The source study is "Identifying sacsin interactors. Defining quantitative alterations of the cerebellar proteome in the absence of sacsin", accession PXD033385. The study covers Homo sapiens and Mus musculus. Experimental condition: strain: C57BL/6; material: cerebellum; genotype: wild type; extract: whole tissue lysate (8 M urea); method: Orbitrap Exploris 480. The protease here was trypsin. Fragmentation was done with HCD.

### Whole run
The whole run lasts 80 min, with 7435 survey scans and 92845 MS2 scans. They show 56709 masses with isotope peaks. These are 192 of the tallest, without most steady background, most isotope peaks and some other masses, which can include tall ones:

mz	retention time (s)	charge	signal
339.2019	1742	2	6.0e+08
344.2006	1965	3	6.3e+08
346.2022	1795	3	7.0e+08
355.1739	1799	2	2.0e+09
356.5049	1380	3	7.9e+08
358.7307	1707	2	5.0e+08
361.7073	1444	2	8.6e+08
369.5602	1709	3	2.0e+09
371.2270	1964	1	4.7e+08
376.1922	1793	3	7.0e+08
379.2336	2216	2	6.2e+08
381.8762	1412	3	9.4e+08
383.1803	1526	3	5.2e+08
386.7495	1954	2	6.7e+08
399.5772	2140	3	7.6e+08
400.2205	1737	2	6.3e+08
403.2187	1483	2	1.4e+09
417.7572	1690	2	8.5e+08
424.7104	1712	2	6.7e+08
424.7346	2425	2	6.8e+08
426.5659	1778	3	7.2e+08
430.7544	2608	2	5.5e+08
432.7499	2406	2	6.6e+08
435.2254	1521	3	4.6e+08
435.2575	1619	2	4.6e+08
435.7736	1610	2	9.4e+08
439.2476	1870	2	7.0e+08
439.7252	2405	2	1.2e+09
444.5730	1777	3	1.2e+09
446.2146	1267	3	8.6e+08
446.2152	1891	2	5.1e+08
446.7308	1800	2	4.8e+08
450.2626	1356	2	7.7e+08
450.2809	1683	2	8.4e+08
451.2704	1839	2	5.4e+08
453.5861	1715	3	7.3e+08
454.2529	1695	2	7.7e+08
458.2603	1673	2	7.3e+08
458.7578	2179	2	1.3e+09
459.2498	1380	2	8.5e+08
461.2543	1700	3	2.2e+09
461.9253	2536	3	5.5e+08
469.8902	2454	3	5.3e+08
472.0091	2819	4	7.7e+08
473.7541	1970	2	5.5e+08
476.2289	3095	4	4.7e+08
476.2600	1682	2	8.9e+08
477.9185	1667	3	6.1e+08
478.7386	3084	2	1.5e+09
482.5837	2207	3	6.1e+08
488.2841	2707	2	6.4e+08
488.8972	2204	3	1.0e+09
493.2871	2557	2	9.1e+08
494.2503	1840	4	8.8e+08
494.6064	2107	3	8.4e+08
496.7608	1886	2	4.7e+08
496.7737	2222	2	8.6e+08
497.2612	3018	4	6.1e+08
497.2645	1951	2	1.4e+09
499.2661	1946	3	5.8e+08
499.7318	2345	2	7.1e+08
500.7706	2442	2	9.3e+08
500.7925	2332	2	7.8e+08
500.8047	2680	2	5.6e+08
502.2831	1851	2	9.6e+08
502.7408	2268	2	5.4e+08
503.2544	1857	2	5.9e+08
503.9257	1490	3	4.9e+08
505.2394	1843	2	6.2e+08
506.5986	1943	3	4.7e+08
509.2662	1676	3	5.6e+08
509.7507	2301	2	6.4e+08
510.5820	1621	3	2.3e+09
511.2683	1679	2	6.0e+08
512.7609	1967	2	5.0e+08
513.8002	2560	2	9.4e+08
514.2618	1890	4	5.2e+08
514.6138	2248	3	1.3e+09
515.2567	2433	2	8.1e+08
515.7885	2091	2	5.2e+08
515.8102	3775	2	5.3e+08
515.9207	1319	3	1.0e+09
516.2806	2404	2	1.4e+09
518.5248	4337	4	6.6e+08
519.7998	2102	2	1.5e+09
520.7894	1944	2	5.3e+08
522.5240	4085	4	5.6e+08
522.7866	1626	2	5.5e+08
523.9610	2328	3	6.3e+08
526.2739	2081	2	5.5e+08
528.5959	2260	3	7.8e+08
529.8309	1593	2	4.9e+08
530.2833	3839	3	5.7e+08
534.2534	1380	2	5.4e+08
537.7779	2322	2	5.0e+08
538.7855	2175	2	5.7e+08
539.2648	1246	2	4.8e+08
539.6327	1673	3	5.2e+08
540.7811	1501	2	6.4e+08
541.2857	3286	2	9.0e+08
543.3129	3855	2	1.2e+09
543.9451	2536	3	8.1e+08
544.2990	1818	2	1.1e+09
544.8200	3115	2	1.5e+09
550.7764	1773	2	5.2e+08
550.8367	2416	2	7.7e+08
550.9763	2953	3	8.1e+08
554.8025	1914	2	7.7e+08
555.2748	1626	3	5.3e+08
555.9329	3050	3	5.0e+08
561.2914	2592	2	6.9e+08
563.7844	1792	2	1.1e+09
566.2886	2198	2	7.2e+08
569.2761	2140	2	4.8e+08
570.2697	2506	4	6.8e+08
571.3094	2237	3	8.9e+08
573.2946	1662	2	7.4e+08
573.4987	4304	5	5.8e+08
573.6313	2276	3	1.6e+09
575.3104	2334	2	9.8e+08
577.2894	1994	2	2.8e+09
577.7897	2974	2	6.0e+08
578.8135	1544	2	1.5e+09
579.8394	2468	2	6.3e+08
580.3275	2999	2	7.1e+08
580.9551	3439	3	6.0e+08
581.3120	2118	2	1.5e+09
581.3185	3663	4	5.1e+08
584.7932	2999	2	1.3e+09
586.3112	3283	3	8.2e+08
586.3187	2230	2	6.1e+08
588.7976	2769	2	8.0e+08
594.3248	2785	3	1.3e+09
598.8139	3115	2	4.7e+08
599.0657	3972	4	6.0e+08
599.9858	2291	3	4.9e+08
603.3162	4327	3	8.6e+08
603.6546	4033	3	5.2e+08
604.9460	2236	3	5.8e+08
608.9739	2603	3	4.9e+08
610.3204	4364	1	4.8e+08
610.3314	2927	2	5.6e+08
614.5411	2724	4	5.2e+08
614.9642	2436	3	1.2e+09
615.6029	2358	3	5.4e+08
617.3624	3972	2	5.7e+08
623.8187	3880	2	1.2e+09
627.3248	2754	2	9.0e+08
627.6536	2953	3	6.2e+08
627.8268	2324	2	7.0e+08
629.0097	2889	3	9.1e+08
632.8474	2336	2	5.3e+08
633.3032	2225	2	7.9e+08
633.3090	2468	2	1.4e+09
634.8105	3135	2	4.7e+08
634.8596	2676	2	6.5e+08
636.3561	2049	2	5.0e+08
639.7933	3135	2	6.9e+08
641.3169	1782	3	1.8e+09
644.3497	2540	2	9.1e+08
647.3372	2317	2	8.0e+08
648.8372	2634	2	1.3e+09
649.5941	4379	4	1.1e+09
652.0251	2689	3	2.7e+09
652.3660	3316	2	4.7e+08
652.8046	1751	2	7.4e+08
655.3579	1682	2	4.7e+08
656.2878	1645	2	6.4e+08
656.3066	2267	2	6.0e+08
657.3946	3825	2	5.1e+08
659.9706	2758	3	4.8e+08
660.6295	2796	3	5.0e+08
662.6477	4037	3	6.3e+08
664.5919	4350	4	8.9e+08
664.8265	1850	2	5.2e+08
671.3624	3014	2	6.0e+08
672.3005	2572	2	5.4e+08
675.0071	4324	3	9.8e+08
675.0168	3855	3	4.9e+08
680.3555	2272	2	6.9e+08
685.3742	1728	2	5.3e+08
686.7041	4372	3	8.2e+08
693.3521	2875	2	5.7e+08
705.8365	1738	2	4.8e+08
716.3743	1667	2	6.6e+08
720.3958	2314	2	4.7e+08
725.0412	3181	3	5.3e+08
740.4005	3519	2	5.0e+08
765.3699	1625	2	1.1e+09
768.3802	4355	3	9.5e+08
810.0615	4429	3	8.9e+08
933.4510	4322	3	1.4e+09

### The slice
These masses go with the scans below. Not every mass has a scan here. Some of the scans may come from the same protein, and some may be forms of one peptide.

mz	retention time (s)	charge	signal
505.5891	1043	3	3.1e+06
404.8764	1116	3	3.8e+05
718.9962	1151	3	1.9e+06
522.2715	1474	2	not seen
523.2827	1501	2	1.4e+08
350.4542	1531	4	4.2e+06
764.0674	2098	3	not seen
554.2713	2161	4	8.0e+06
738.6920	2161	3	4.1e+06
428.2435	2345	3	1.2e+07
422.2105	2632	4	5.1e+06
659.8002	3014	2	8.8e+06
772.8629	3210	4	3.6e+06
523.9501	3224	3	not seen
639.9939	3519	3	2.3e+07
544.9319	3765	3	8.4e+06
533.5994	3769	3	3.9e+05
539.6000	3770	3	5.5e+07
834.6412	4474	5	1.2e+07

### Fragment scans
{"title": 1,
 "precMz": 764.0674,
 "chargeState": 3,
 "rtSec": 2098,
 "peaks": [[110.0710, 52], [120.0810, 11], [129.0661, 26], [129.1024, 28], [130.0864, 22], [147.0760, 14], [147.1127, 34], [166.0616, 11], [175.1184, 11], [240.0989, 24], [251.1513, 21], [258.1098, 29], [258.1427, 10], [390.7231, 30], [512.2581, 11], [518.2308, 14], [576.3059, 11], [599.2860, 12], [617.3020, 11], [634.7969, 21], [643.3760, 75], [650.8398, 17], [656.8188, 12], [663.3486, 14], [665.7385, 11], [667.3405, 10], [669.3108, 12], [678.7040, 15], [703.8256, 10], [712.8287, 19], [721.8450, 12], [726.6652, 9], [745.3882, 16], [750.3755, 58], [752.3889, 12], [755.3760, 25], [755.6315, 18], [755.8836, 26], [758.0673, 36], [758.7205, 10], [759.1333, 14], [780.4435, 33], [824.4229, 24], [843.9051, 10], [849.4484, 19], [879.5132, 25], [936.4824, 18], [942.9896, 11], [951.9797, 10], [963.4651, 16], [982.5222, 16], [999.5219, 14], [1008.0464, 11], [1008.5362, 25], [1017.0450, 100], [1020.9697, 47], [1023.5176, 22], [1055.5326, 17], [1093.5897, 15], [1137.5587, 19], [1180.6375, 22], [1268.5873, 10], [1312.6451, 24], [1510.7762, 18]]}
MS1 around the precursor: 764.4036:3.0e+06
Best hit: EQPVRGPAFQSDVVHPASLQK [very high, 99%]
Protein: Autophagy-related protein 2 homolog B (Atg2b, Q80XK6)
Assigned peaks:
110.0710 H immonium
120.0810 F immonium
129.1024 y1-H2O
130.0864 y1-NH3
147.1127 y1
240.0989 b2-H2O
258.1098 b2
258.1427 y2-NH3
390.7231 y7++
643.3760 y6
656.8188 b12++
667.3405 b6
755.3760 y14-NH3++
755.8836 b14++
758.0673 parent-H2O+++
780.4435 y7
824.4229 b15++
879.5132 y8
942.9896 b18-H2O++
951.9797 b18++
982.5222 b9
999.5219 b19-H2O++
1008.0464 y19-H2O++
1008.5362 b19++
1017.0450 y19++
1093.5897 y10
1180.6375 y11
1312.6451 b12
1510.7762 b14

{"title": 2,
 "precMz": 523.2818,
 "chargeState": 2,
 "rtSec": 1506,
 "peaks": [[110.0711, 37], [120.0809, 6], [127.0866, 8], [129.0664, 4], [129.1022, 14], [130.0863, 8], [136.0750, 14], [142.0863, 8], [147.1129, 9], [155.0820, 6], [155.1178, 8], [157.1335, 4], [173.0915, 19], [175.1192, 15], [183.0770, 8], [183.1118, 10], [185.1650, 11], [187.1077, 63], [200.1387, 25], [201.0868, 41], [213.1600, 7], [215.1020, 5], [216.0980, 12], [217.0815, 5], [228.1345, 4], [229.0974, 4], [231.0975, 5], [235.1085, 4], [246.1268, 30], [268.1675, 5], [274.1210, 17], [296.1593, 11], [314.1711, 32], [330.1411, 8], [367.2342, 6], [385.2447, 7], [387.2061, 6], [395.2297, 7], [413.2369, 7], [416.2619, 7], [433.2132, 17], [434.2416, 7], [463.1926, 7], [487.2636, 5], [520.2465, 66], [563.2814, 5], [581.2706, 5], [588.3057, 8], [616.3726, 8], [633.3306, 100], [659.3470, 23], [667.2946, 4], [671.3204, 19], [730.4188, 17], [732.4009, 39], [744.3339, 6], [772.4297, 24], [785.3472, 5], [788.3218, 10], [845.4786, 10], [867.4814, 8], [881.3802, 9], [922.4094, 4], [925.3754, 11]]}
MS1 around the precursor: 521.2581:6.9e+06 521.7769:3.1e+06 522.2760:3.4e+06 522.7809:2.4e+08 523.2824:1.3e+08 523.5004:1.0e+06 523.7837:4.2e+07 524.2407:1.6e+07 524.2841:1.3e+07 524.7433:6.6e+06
Best hit: EALVISGSGGR [high, 90%]
Protein: NCK-interacting protein with SH3 domain (Nckipsd, Q9ESJ4)
Assigned peaks:
173.0915 a2
175.1192 y1
183.0770 b2-H2O
185.1650 internal-LV-CO
201.0868 b2
213.1600 internal-LV
296.1593 b3-H2O
314.1711 b3
385.2447 a4
395.2297 b4-H2O
413.2369 b4
433.2132 y5
520.2465 y6
633.3306 y7
732.4009 y8
845.4786 y9
Looks chimeric with: C(cam)LIATGGTPR, 2+, precursor 523.28. Ions: b2 274.1210, b3 387.2061, y5 487.2636, y6 588.3057, y7 659.3470, y8 772.4297

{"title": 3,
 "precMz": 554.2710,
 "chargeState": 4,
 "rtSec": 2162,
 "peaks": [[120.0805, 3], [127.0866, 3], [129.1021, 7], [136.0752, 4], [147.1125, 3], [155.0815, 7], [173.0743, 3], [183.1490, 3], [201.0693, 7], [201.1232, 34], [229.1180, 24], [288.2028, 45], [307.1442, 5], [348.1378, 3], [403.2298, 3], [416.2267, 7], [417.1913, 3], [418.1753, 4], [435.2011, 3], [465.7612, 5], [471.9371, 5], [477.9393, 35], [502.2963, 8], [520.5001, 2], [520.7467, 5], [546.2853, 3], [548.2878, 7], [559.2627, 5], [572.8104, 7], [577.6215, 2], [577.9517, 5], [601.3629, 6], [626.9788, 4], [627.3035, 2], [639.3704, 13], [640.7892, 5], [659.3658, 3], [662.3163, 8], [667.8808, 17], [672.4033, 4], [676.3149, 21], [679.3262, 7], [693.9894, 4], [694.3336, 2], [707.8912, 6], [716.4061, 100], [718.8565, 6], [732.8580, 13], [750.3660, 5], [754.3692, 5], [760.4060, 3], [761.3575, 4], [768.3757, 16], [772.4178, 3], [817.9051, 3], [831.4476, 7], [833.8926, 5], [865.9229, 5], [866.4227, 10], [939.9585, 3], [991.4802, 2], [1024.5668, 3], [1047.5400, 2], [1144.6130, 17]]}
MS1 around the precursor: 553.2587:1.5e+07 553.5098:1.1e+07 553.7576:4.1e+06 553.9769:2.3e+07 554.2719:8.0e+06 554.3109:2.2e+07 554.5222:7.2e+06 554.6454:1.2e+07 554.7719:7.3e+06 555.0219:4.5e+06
Best hit: STERETRQEYALAMIQC(cam)K [very high, 99%]
Protein: V-type proton ATPase subunit H (Atp6v1h, Q8BVE3)
Assigned peaks:
129.1021 y1-H2O
136.0752 Y immonium
147.1125 y1
307.1442 y2
417.1913 y3-H2O
418.1753 y3-NH3
435.2011 y3
548.2878 y4
559.2627 b9++
640.7892 b10++
676.3149 b11++
679.3262 y5
732.8580 b12++
750.3660 y6
768.3757 b13++
833.8926 b14++
939.9585 y15-H2O++

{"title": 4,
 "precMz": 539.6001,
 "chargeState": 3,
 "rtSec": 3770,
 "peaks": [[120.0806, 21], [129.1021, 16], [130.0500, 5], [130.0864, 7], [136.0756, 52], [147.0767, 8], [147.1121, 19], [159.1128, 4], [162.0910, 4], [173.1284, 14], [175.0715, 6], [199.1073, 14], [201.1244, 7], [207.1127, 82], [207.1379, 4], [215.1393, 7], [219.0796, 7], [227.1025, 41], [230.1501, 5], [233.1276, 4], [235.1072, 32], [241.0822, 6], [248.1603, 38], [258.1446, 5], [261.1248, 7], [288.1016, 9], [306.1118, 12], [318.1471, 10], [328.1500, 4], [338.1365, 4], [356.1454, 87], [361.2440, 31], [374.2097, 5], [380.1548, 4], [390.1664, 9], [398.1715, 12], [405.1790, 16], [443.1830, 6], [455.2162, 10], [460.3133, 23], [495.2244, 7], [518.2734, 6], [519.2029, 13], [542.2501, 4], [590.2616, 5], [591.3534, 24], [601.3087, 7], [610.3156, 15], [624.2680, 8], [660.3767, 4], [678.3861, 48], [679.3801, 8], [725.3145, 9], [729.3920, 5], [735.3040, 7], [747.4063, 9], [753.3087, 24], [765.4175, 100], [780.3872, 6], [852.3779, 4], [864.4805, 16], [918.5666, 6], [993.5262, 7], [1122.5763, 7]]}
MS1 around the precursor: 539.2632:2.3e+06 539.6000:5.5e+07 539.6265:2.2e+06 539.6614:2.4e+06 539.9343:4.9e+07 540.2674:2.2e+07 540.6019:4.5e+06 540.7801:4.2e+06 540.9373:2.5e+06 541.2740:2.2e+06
Best hit: SFYPEEVSSMVLTK [very high, 99%]
Protein: Heat shock cognate 71 kDa protein (Hspa8, P63017)
Assigned peaks:
120.0806 F immonium
129.1021 y1-H2O
130.0864 y1-NH3
136.0756 Y immonium
147.0767 internal-SS-CO
147.1121 y1
175.0715 internal-SS
199.1073 internal-PE-CO
207.1127 a2
215.1393 internal-LT
219.0796 internal-SM
227.1025 internal-PE
230.1501 y2-H2O
233.1276 internal-YP-CO
235.1072 b2
248.1603 y2
261.1248 internal-YP
288.1016 internal-SSM-H2O
306.1118 internal-SSM
318.1471 internal-SMV
338.1365 internal-PEE-H2O
356.1454 internal-PEE
361.2440 y3
374.2097 y7-H2O++
390.1664 internal-YPE
398.1715 b3
405.1790 internal-VSSM
455.2162 internal-PEEV
460.3133 y4
495.2244 b4
591.3534 y5
601.3087 y11-H2O++
610.3156 y11++
624.2680 b5
660.3767 y6-H2O
678.3861 y6
725.3145 a6
735.3040 b6-H2O
747.4063 y7-H2O
753.3087 b6
765.4175 y7
852.3779 b7
864.4805 y8
993.5262 y9
1122.5763 y10

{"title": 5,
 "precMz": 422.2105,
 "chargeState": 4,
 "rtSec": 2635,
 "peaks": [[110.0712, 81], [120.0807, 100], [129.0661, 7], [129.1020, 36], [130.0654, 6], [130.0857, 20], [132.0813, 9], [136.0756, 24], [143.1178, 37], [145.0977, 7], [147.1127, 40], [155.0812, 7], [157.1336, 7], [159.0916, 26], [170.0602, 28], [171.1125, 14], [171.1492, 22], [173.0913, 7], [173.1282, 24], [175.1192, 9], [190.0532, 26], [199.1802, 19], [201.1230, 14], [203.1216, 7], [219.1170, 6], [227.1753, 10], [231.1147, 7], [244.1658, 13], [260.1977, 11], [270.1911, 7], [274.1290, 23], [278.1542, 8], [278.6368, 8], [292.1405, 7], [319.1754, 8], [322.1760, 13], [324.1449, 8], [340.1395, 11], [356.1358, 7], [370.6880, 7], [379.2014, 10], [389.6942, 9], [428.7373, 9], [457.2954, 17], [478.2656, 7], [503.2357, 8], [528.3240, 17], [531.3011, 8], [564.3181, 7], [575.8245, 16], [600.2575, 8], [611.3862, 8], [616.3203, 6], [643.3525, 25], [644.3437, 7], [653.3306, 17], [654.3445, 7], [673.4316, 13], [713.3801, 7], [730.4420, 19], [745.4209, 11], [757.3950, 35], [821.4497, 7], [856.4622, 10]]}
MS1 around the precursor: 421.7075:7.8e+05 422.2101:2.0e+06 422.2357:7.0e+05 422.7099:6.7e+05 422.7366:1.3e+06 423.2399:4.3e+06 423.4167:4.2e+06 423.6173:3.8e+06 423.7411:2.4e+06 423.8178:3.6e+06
Best hit: H(ox)W(ox)PFMVVNDAGRPK [very low, 25%]; or HW(ox)P(ox)FMVVNDAGRPK [very low, 15%]; or HW(ox)PFM(ox)VVNDAGRPK [very low, 15%]; or H(ox)WP(ox)FMVVNDAGRPK [very low, 5%]; or anything else [low, 40%]
The fragments leave the site open.
Protein: Heat shock cognate 71 kDa protein (Hspa8, P63017), if the peptide is right
Assigned peaks (top candidate):
110.0712 H immonium
120.0807 F immonium
129.0661 internal-AG
129.1020 y1-H2O
130.0857 y1-NH3
147.1127 y1
159.0916 W immonium
203.1216 internal-MV-CO
231.1147 internal-MV
244.1658 y2
322.1760 y6++
356.1358 b2
370.6880 y7-NH3++
379.2014 y7++
428.7373 y8++
478.2656 y9++
528.3240 y5
600.2575 b4
643.3525 y6
757.3950 y7
856.4622 y8

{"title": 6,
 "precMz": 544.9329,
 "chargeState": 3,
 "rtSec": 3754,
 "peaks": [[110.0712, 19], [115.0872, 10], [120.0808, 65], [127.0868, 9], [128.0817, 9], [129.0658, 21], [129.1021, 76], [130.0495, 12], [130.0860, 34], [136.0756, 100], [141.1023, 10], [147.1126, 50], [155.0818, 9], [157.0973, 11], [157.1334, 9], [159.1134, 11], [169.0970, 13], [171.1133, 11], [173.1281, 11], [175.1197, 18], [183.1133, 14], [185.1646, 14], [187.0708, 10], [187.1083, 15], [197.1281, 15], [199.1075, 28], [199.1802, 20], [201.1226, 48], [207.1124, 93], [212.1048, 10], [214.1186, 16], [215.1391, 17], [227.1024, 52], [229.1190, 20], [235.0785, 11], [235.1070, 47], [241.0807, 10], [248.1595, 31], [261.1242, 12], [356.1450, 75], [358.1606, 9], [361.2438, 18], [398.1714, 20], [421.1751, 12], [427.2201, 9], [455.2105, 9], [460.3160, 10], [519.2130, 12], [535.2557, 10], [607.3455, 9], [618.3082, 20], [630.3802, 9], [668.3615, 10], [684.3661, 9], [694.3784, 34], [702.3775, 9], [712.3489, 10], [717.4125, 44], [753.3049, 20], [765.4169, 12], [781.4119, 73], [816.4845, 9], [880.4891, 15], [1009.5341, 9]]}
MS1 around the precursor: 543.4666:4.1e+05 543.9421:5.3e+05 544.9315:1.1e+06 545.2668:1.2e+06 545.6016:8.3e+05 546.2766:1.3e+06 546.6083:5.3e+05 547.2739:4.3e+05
Against scan 4, the neutral mass is about 16.00 Da heavier. Recurring here: scan 4's b2, b3, b6, y1, y2, y3 and y4. Shifted by that mass: that scan's y5 to 607.3455, y6 to 694.3784, y7 to 781.4119, y8 to 880.4891, y9 to 1009.5341.
Best hit: SFYPEEVSSM(ox)VLTK [very high, 99%]
Protein: Heat shock cognate 71 kDa protein (Hspa8, P63017)
Assigned peaks:
120.0808 F immonium
129.1021 y1-H2O
130.0860 y1-NH3
136.0756 Y immonium
147.1126 y1
159.1134 internal-VS-CO
169.0970 internal-VS-H2O
187.1083 internal-VS
197.1281 internal-LT-H2O
199.1075 internal-PE-CO
201.1226 internal-EV-CO
207.1124 a2
215.1391 internal-LT
227.1024 internal-PE
229.1190 internal-EV
235.1070 b2
248.1595 y2
261.1242 internal-YP
356.1450 internal-PEE
358.1606 internal-EEV
361.2438 y3
398.1714 b3
421.1751 internal-VSSM(ox)
455.2105 internal-PEEV
460.3160 y4
607.3455 y5
618.3082 y11++
630.3802 y6-CH4SO
694.3784 y6
717.4125 y7-CH4SO
753.3049 b6
781.4119 y7
816.4845 y8-CH4SO
880.4891 y8
1009.5341 y9

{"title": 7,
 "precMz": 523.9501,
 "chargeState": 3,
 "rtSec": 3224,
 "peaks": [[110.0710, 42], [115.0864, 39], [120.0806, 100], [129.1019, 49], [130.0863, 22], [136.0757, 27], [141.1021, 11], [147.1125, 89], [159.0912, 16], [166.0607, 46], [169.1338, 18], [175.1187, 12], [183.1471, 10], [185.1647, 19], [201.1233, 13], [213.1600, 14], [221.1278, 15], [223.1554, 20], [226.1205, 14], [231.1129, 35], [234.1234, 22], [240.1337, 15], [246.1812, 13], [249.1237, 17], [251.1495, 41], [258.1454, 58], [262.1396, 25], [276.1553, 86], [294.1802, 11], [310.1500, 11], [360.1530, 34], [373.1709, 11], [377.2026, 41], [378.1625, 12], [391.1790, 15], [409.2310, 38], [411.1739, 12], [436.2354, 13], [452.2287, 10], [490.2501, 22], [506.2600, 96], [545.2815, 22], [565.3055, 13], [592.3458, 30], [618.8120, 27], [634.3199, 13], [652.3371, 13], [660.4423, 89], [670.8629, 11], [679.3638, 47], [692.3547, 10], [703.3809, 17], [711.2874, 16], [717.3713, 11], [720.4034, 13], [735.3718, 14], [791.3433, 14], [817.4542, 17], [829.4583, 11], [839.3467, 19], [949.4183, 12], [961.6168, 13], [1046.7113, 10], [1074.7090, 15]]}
Best hit: (carb)-VATHLSTPQGLQFK [low, 60%]; or anything else [low, 40%]
Protein: Tenascin-R (Tnr, Q8BYI9), if the peptide is right
Assigned peaks:
110.0710 H immonium
115.0864 a1
120.0806 F immonium
129.1019 y1-H2O
130.0863 y1-NH3
147.1125 y1
294.1802 y2
310.1500 internal-ATH
377.2026 b7++
409.2310 y7++
452.2287 b4
565.3055 b5
592.3458 y5
634.3199 b6-H2O
652.3371 b6
703.3809 y6-NH3
720.4034 y6
735.3718 b7-H2O
817.4542 y7

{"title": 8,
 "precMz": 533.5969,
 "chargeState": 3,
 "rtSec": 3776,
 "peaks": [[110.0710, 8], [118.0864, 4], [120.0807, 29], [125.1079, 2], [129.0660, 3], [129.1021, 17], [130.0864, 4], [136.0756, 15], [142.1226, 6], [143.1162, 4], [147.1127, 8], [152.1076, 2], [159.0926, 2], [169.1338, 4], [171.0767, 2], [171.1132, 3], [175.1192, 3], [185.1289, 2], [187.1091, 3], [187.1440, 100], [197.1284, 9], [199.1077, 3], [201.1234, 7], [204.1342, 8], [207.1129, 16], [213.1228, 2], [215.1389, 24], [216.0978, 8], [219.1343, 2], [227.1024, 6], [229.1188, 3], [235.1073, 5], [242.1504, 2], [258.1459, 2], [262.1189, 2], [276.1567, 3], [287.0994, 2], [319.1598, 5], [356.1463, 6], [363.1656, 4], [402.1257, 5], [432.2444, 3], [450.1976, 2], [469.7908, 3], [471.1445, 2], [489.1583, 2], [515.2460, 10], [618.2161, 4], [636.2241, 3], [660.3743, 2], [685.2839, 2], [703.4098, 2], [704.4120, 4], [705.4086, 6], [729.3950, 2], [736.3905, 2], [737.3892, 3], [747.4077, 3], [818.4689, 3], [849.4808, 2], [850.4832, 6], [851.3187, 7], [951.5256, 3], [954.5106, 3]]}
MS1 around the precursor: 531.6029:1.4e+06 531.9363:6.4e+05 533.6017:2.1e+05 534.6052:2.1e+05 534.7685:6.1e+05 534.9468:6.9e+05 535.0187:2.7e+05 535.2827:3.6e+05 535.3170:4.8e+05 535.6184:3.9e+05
Best hit: SFYPEEVSSMVLT(-h2o)K [very low, 30%]; or SFYPEEVSS(-h2o)MVLTK [very low, 5%]; or anything else [moderate, 65%]
The fragments leave the site open.
Protein: Heat shock cognate 71 kDa protein (Hspa8, P63017), if the peptide is right
Assigned peaks (top candidate):
120.0807 F immonium
129.1021 y1-H2O
130.0864 y1-NH3
136.0756 Y immonium
147.1127 y1
207.1129 a2
213.1228 y2-NH3
235.1073 b2
356.1463 internal-PEE
660.3743 y6
729.3950 y7-H2O
747.4077 y7

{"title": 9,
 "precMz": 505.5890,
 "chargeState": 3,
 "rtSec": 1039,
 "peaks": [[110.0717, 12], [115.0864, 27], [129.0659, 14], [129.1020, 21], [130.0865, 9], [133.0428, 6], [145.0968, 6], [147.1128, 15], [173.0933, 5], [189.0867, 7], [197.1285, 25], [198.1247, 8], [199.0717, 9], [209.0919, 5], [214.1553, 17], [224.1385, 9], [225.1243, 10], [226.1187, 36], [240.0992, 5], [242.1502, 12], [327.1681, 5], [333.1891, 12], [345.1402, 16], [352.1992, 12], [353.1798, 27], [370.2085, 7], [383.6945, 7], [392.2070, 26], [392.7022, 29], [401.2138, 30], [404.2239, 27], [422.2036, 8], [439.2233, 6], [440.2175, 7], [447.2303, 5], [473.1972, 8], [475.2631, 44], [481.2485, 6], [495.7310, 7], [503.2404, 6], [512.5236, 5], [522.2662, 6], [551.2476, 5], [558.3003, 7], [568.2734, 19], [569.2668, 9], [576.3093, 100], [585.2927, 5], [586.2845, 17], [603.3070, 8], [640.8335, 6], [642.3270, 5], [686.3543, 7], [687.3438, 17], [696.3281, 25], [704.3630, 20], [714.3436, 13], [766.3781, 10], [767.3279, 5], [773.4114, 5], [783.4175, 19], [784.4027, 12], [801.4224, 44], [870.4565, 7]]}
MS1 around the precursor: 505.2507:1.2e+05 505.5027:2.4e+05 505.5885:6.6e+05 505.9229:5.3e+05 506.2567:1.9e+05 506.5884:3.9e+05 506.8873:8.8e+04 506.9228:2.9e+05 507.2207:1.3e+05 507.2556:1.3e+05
Best hit: QLQSEQPQTAAARS [very high, 99%]
Protein: V-type proton ATPase subunit H (Atp6v1h, Q8BVE3)
Assigned peaks:
145.0968 internal-TA-CO
173.0933 internal-TA
198.1247 internal-QP-CO
214.1553 a2
224.1385 b2-H2O
225.1243 b2-NH3
226.1187 internal-QP
242.1502 b2
327.1681 internal-PQT
333.1891 y3
345.1402 internal-QSE
352.1992 b3-H2O
353.1798 b3-NH3
370.2085 b3
392.2070 y8-H2O++
392.7022 y8-NH3++
401.2138 y8++
404.2239 y4
440.2175 b4-NH3
473.1972 internal-QSEQ
475.2631 y5
558.3003 y6-H2O
568.2734 b5-H2O
576.3093 y6
586.2845 b5
686.3543 y7-H2O
687.3438 y7-NH3
696.3281 b6-H2O
704.3630 y7
714.3436 b6
783.4175 y8-H2O
784.4027 y8-NH3
801.4224 y8

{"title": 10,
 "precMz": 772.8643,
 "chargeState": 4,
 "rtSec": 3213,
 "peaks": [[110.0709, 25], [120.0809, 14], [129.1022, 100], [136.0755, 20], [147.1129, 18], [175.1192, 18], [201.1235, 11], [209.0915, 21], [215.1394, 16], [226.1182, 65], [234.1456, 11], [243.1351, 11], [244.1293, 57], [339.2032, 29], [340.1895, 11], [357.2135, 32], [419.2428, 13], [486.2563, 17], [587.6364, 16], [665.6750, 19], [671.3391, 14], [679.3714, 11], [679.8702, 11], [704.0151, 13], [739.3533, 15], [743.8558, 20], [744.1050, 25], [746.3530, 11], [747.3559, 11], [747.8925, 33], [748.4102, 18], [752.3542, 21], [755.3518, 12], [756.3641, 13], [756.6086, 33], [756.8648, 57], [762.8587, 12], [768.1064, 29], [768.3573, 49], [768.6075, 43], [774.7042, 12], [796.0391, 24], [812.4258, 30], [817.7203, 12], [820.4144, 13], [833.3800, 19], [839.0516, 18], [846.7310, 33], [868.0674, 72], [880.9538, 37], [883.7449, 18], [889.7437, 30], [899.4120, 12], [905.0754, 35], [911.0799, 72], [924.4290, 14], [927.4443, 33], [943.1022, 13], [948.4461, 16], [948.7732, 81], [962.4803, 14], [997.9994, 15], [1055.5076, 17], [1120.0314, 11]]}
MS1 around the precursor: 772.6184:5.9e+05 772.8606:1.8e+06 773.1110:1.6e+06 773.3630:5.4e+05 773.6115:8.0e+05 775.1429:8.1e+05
Best hit: DKLESEM(ox)EDAYHEHQANLLRQDLMR picked at isotope +1 [very high, 99%]
Protein: Splicing factor, proline- and glutamine-rich (Sfpq, Q8VIJ6)
Assigned peaks:
110.0709 H immonium
136.0755 Y immonium
175.1192 y1
215.1394 internal-LE-CO
226.1182 b2-H2O
243.1351 internal-LE
244.1293 b2
339.2032 b3-H2O
340.1895 b3-NH3
357.2135 b3
419.2428 y3
486.2563 b4
587.6364 y14+++
665.6750 y16+++
679.3714 y11++
679.8702 y11++ isotope
704.0151 y17+++
743.8558 y24++++
744.1050 y24++++ isotope
747.8925 y12++
756.6086 parent-CH4SO++++
756.8648 parent-CH4SO++++ isotope
768.1064 parent-H2O++++
768.3573 parent-NH3++++
768.6075 parent-NH3++++ isotope
796.0391 y19+++
812.4258 y13++
839.0516 y20+++
868.0674 y21+++
880.9538 y14++
911.0799 y22+++
948.7732 y23+++
962.4803 y15++
997.9994 y16++
1055.5076 y17++
1120.0314 y18++

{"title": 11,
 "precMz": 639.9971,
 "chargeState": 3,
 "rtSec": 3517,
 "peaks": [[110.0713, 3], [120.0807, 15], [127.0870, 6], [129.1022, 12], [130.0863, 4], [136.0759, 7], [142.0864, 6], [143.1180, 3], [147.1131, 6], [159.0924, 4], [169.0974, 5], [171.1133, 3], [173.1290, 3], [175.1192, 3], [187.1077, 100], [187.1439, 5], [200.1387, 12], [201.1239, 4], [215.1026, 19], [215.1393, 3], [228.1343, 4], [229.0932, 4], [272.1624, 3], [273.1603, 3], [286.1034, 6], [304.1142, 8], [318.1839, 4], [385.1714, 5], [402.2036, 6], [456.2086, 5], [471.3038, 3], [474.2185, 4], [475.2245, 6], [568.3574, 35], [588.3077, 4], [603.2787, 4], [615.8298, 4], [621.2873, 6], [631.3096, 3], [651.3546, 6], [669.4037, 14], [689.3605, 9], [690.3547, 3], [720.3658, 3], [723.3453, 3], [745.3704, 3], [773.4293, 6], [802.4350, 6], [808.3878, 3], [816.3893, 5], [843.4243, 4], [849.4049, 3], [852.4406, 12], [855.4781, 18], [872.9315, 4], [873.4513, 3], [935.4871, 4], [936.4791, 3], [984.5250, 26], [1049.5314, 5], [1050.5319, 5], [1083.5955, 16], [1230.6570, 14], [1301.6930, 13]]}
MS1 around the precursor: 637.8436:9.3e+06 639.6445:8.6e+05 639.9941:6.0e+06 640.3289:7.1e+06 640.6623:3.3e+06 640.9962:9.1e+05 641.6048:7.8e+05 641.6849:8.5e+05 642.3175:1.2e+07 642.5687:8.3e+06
Best hit: DVSDTVAFVEWTPPRAK [very high, 99%]
Protein: Tenascin-R (Tnr, Q8BYI9)
Assigned peaks:
120.0807 F immonium
129.1022 y1-H2O
130.0863 y1-NH3
143.1180 internal-VA-CO
147.1131 y1
159.0924 W immonium
171.1133 internal-VA
187.1077 a2
200.1387 y2-H2O
201.1239 y2-NH3
215.1026 b2
272.1624 internal-TVA
286.1034 internal-SDT-H2O
304.1142 internal-SDT
471.3038 y4
568.3574 y5
615.8298 y10++
651.3546 y11++
669.4037 y6
843.4243 y15-H2O++
852.4406 y15++
855.4781 y7
984.5250 y8
1083.5955 y9
1230.6570 y10
1301.6930 y11

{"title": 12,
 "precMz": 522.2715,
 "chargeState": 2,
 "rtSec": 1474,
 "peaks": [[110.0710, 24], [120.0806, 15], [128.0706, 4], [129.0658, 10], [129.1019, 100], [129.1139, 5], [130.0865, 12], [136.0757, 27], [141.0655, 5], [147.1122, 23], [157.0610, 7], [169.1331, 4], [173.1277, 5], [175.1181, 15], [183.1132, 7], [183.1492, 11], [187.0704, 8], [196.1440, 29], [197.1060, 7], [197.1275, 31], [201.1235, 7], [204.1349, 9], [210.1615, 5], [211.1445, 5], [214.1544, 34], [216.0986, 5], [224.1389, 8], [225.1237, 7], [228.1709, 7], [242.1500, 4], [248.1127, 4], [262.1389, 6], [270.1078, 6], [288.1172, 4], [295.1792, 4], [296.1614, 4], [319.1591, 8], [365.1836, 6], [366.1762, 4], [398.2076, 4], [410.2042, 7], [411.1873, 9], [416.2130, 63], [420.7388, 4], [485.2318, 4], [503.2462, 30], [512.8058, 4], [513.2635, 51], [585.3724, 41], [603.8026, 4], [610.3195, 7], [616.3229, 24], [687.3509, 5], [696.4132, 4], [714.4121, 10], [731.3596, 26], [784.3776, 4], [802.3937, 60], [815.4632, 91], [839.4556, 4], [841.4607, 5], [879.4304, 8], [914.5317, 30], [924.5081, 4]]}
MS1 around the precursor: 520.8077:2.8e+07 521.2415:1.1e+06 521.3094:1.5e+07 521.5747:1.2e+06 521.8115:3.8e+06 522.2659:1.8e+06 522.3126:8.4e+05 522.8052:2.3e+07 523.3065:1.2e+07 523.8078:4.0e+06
Best hit: QIADLSPGDK [very high, 99%]
Protein: NCK-interacting protein with SH3 domain (Nckipsd, Q9ESJ4)
Assigned peaks:
129.1019 y1-H2O
130.0865 y1-NH3
147.1122 y1
173.1277 internal-LS-CO
183.1132 internal-LS-H2O
187.0704 internal-AD
201.1235 internal-LS
214.1544 a2
224.1389 b2-H2O
225.1237 b2-NH3
242.1500 b2
262.1389 y2
270.1078 internal-PGD
295.1792 b3-H2O
296.1614 b3-NH3
319.1591 y3
366.1762 y7++
398.2076 y4-H2O
410.2042 b4-H2O
411.1873 b4-NH3
416.2130 y4
485.2318 y5-H2O
503.2462 y5
513.2635 parent-H2O++
610.3195 b6-H2O
616.3229 y6
731.3596 y7
784.3776 y8-H2O
802.3937 y8
879.4304 b9-H2O

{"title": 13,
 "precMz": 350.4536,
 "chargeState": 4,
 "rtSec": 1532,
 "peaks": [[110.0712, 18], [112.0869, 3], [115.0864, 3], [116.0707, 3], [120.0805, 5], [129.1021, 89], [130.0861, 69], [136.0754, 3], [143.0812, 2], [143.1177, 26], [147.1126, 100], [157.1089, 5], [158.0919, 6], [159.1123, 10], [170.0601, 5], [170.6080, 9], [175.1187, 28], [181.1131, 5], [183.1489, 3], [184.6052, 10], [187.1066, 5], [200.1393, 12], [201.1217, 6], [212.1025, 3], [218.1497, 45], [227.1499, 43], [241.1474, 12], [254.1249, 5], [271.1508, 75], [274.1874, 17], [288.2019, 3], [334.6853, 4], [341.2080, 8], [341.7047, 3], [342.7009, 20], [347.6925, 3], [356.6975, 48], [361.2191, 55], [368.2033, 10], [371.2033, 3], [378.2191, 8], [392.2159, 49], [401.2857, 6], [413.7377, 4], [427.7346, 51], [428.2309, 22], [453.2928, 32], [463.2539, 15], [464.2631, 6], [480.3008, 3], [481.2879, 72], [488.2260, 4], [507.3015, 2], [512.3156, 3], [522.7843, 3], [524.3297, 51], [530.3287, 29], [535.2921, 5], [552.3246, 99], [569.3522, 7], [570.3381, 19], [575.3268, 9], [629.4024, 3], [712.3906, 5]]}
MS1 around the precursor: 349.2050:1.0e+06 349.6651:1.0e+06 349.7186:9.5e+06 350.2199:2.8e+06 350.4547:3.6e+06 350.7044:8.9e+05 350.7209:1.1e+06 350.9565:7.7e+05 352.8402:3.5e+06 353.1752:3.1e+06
Best hit: VRFATHAAALSVR [very high, 99%]
Protein: Splicing factor, proline- and glutamine-rich (Sfpq, Q8VIJ6)
Assigned peaks:
110.0712 H immonium
112.0869 R-NH3 immonium
120.0805 b2-NH3++
157.1089 y1-H2O
158.0919 y1-NH3
175.1187 y1
181.1131 y3++
274.1874 y2
347.6925 b6-H2O++
356.6975 b6++
361.2191 y3
392.2159 b7++
427.7346 b8++
463.2539 b9++
575.3268 b5
712.3906 b6

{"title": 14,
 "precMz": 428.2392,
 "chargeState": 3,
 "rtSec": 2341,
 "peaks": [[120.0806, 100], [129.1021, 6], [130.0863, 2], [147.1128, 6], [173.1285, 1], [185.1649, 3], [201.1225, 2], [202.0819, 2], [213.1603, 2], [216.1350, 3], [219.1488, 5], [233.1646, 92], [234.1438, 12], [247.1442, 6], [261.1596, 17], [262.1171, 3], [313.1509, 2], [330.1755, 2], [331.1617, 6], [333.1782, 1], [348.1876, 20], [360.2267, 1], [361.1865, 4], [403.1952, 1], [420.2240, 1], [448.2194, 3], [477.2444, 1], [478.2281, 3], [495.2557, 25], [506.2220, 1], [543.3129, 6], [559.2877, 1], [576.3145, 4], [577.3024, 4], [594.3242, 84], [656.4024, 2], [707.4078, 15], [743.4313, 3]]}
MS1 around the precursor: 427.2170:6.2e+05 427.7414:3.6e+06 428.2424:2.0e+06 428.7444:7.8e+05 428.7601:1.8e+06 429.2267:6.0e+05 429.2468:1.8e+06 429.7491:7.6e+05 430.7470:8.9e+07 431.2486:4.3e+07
Best hit: IH(ox)DIVLVGGSTR [very low, 35%]; or anything else [moderate, 65%]
Protein: Heat shock cognate 71 kDa protein (Hspa8, P63017) (or a close relative), if the peptide is right
Assigned peaks:
202.0819 internal-GGS
403.1952 y4-NH3
420.2240 y4
477.2444 y5
495.2557 b4
559.2877 y6-NH3
576.3145 y6
594.3242 b5
707.4078 b6

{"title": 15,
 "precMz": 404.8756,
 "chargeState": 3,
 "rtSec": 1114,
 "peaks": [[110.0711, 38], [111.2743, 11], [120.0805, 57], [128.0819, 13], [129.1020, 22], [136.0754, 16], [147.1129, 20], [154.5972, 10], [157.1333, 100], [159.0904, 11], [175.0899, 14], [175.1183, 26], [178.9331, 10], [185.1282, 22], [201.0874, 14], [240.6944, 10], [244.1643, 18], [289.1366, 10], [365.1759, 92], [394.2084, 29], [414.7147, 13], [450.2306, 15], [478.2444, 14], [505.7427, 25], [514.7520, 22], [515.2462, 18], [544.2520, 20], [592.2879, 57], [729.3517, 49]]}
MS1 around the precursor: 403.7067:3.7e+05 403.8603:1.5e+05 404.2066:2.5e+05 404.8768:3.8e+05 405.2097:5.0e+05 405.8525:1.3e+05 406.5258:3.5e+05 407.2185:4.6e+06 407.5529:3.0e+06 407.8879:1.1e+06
Best hit: AIEAVHNTAMR [very high, 99%]
Protein: NCK-interacting protein with SH3 domain (Nckipsd, Q9ESJ4)
Assigned peaks:
110.0711 H immonium
157.1333 a2
175.1183 y1
185.1282 b2
201.0874 internal-EA
289.1366 y2-NH3
365.1759 y6++
414.7147 y7++
450.2306 y8++
478.2444 y4
505.7427 y9-H2O++
514.7520 y9++
592.2879 y5
729.3517 y6

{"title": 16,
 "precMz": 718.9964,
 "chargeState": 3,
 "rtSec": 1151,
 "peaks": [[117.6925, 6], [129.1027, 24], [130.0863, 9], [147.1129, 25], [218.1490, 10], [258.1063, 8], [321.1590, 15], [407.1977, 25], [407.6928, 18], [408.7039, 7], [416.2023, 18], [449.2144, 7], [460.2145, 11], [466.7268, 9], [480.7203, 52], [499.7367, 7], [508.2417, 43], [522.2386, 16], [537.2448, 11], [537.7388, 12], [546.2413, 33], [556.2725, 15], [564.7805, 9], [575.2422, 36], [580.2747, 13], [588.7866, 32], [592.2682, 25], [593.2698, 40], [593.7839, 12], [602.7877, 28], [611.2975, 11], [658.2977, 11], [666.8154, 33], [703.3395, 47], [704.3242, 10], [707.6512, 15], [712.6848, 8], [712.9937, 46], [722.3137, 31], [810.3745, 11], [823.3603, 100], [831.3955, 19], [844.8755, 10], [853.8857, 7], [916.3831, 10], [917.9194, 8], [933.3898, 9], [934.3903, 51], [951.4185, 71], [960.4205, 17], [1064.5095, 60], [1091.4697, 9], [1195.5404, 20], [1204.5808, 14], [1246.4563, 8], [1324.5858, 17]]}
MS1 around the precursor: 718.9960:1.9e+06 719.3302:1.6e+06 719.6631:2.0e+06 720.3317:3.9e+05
Best hit: RSSEDKQEMLQTEGSQCAK [very high, 99%]
Protein: V-type proton ATPase subunit H (Atp6v1h, Q8BVE3)
Assigned peaks:
129.1027 y1-H2O
130.0863 y1-NH3
147.1129 y1
218.1490 y2
258.1063 internal-QE
321.1590 y3
407.1977 b7-H2O++
407.6928 b7-NH3++
416.2023 b7++
449.2144 y4
460.2145 b4
480.7203 b8++
537.2448 b9-H2O++
537.7388 b9-NH3++
546.2413 b9++
575.2422 b5
593.2698 y6
593.7839 b10-H2O++
602.7877 b10++
658.2977 b11-NH3++
666.8154 b11++
703.3395 b6
712.9937 parent-H2O+++
722.3137 y7
810.3745 b14++
823.3603 y8
831.3955 b7
844.8755 b15-H2O++
853.8857 b15++
917.9194 b16++
934.3903 y9-NH3
951.4185 y9
1064.5095 y10
1091.4697 b9
1195.5404 y11
1204.5808 b10
1324.5858 y12

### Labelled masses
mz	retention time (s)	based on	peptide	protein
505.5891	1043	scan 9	QLQSEQPQTAAARS	Atp6v1h
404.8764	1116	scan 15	AIEAVHNTAMR	Nckipsd
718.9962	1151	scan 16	RSSEDKQEMLQTEGSQCAK	Atp6v1h
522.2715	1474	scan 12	QIADLSPGDK	Nckipsd
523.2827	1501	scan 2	EALVISGSGGR	Nckipsd
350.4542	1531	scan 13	VRFATHAAALSVR	Sfpq
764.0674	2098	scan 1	EQPVRGPAFQSDVVHPASLQK	Atg2b
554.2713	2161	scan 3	STERETRQEYALAMIQC(cam)K	Atp6v1h
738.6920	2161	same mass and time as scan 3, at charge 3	STERETRQEYALAMIQC(cam)K	Atp6v1h
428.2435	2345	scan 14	IH(ox)DIVLVGGSTR (only a guess)	Hspa8 (or a close relative), if the peptide is right
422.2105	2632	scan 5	H(ox)W(ox)PFMVVNDAGRPK (only a guess)	Hspa8, if the peptide is right
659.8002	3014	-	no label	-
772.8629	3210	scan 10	DKLESEM(ox)EDAYHEHQANLLRQDLMR picked at isotope +1	Sfpq
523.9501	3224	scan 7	(carb)-VATHLSTPQGLQFK (uncertain)	Tnr, if the peptide is right
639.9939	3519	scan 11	DVSDTVAFVEWTPPRAK	Tnr
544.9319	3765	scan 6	SFYPEEVSSM(ox)VLTK	Hspa8
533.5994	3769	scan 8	SFYPEEVSSMVLT(-h2o)K (only a guess)	Hspa8, if the peptide is right
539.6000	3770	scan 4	SFYPEEVSSMVLTK	Hspa8
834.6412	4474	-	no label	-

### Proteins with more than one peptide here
- Scans 2, 12 and 15: 3 peptides of NCK-interacting protein with SH3 domain (Nckipsd, Q9ESJ4). These scans cover residues 70-80, 185-195 and 638-647 of its 714 residues.
- Scans 3, 9 and 16: 3 peptides of V-type proton ATPase subunit H (Atp6v1h, Q8BVE3). These scans cover residues 57-75, 296-313 and 470-483 of its 483 residues.
- Scans 10 and 13: 2 peptides of Splicing factor, proline- and glutamine-rich (Sfpq, Q8VIJ6). These scans cover residues 356-368 and 509-533 of its 699 residues.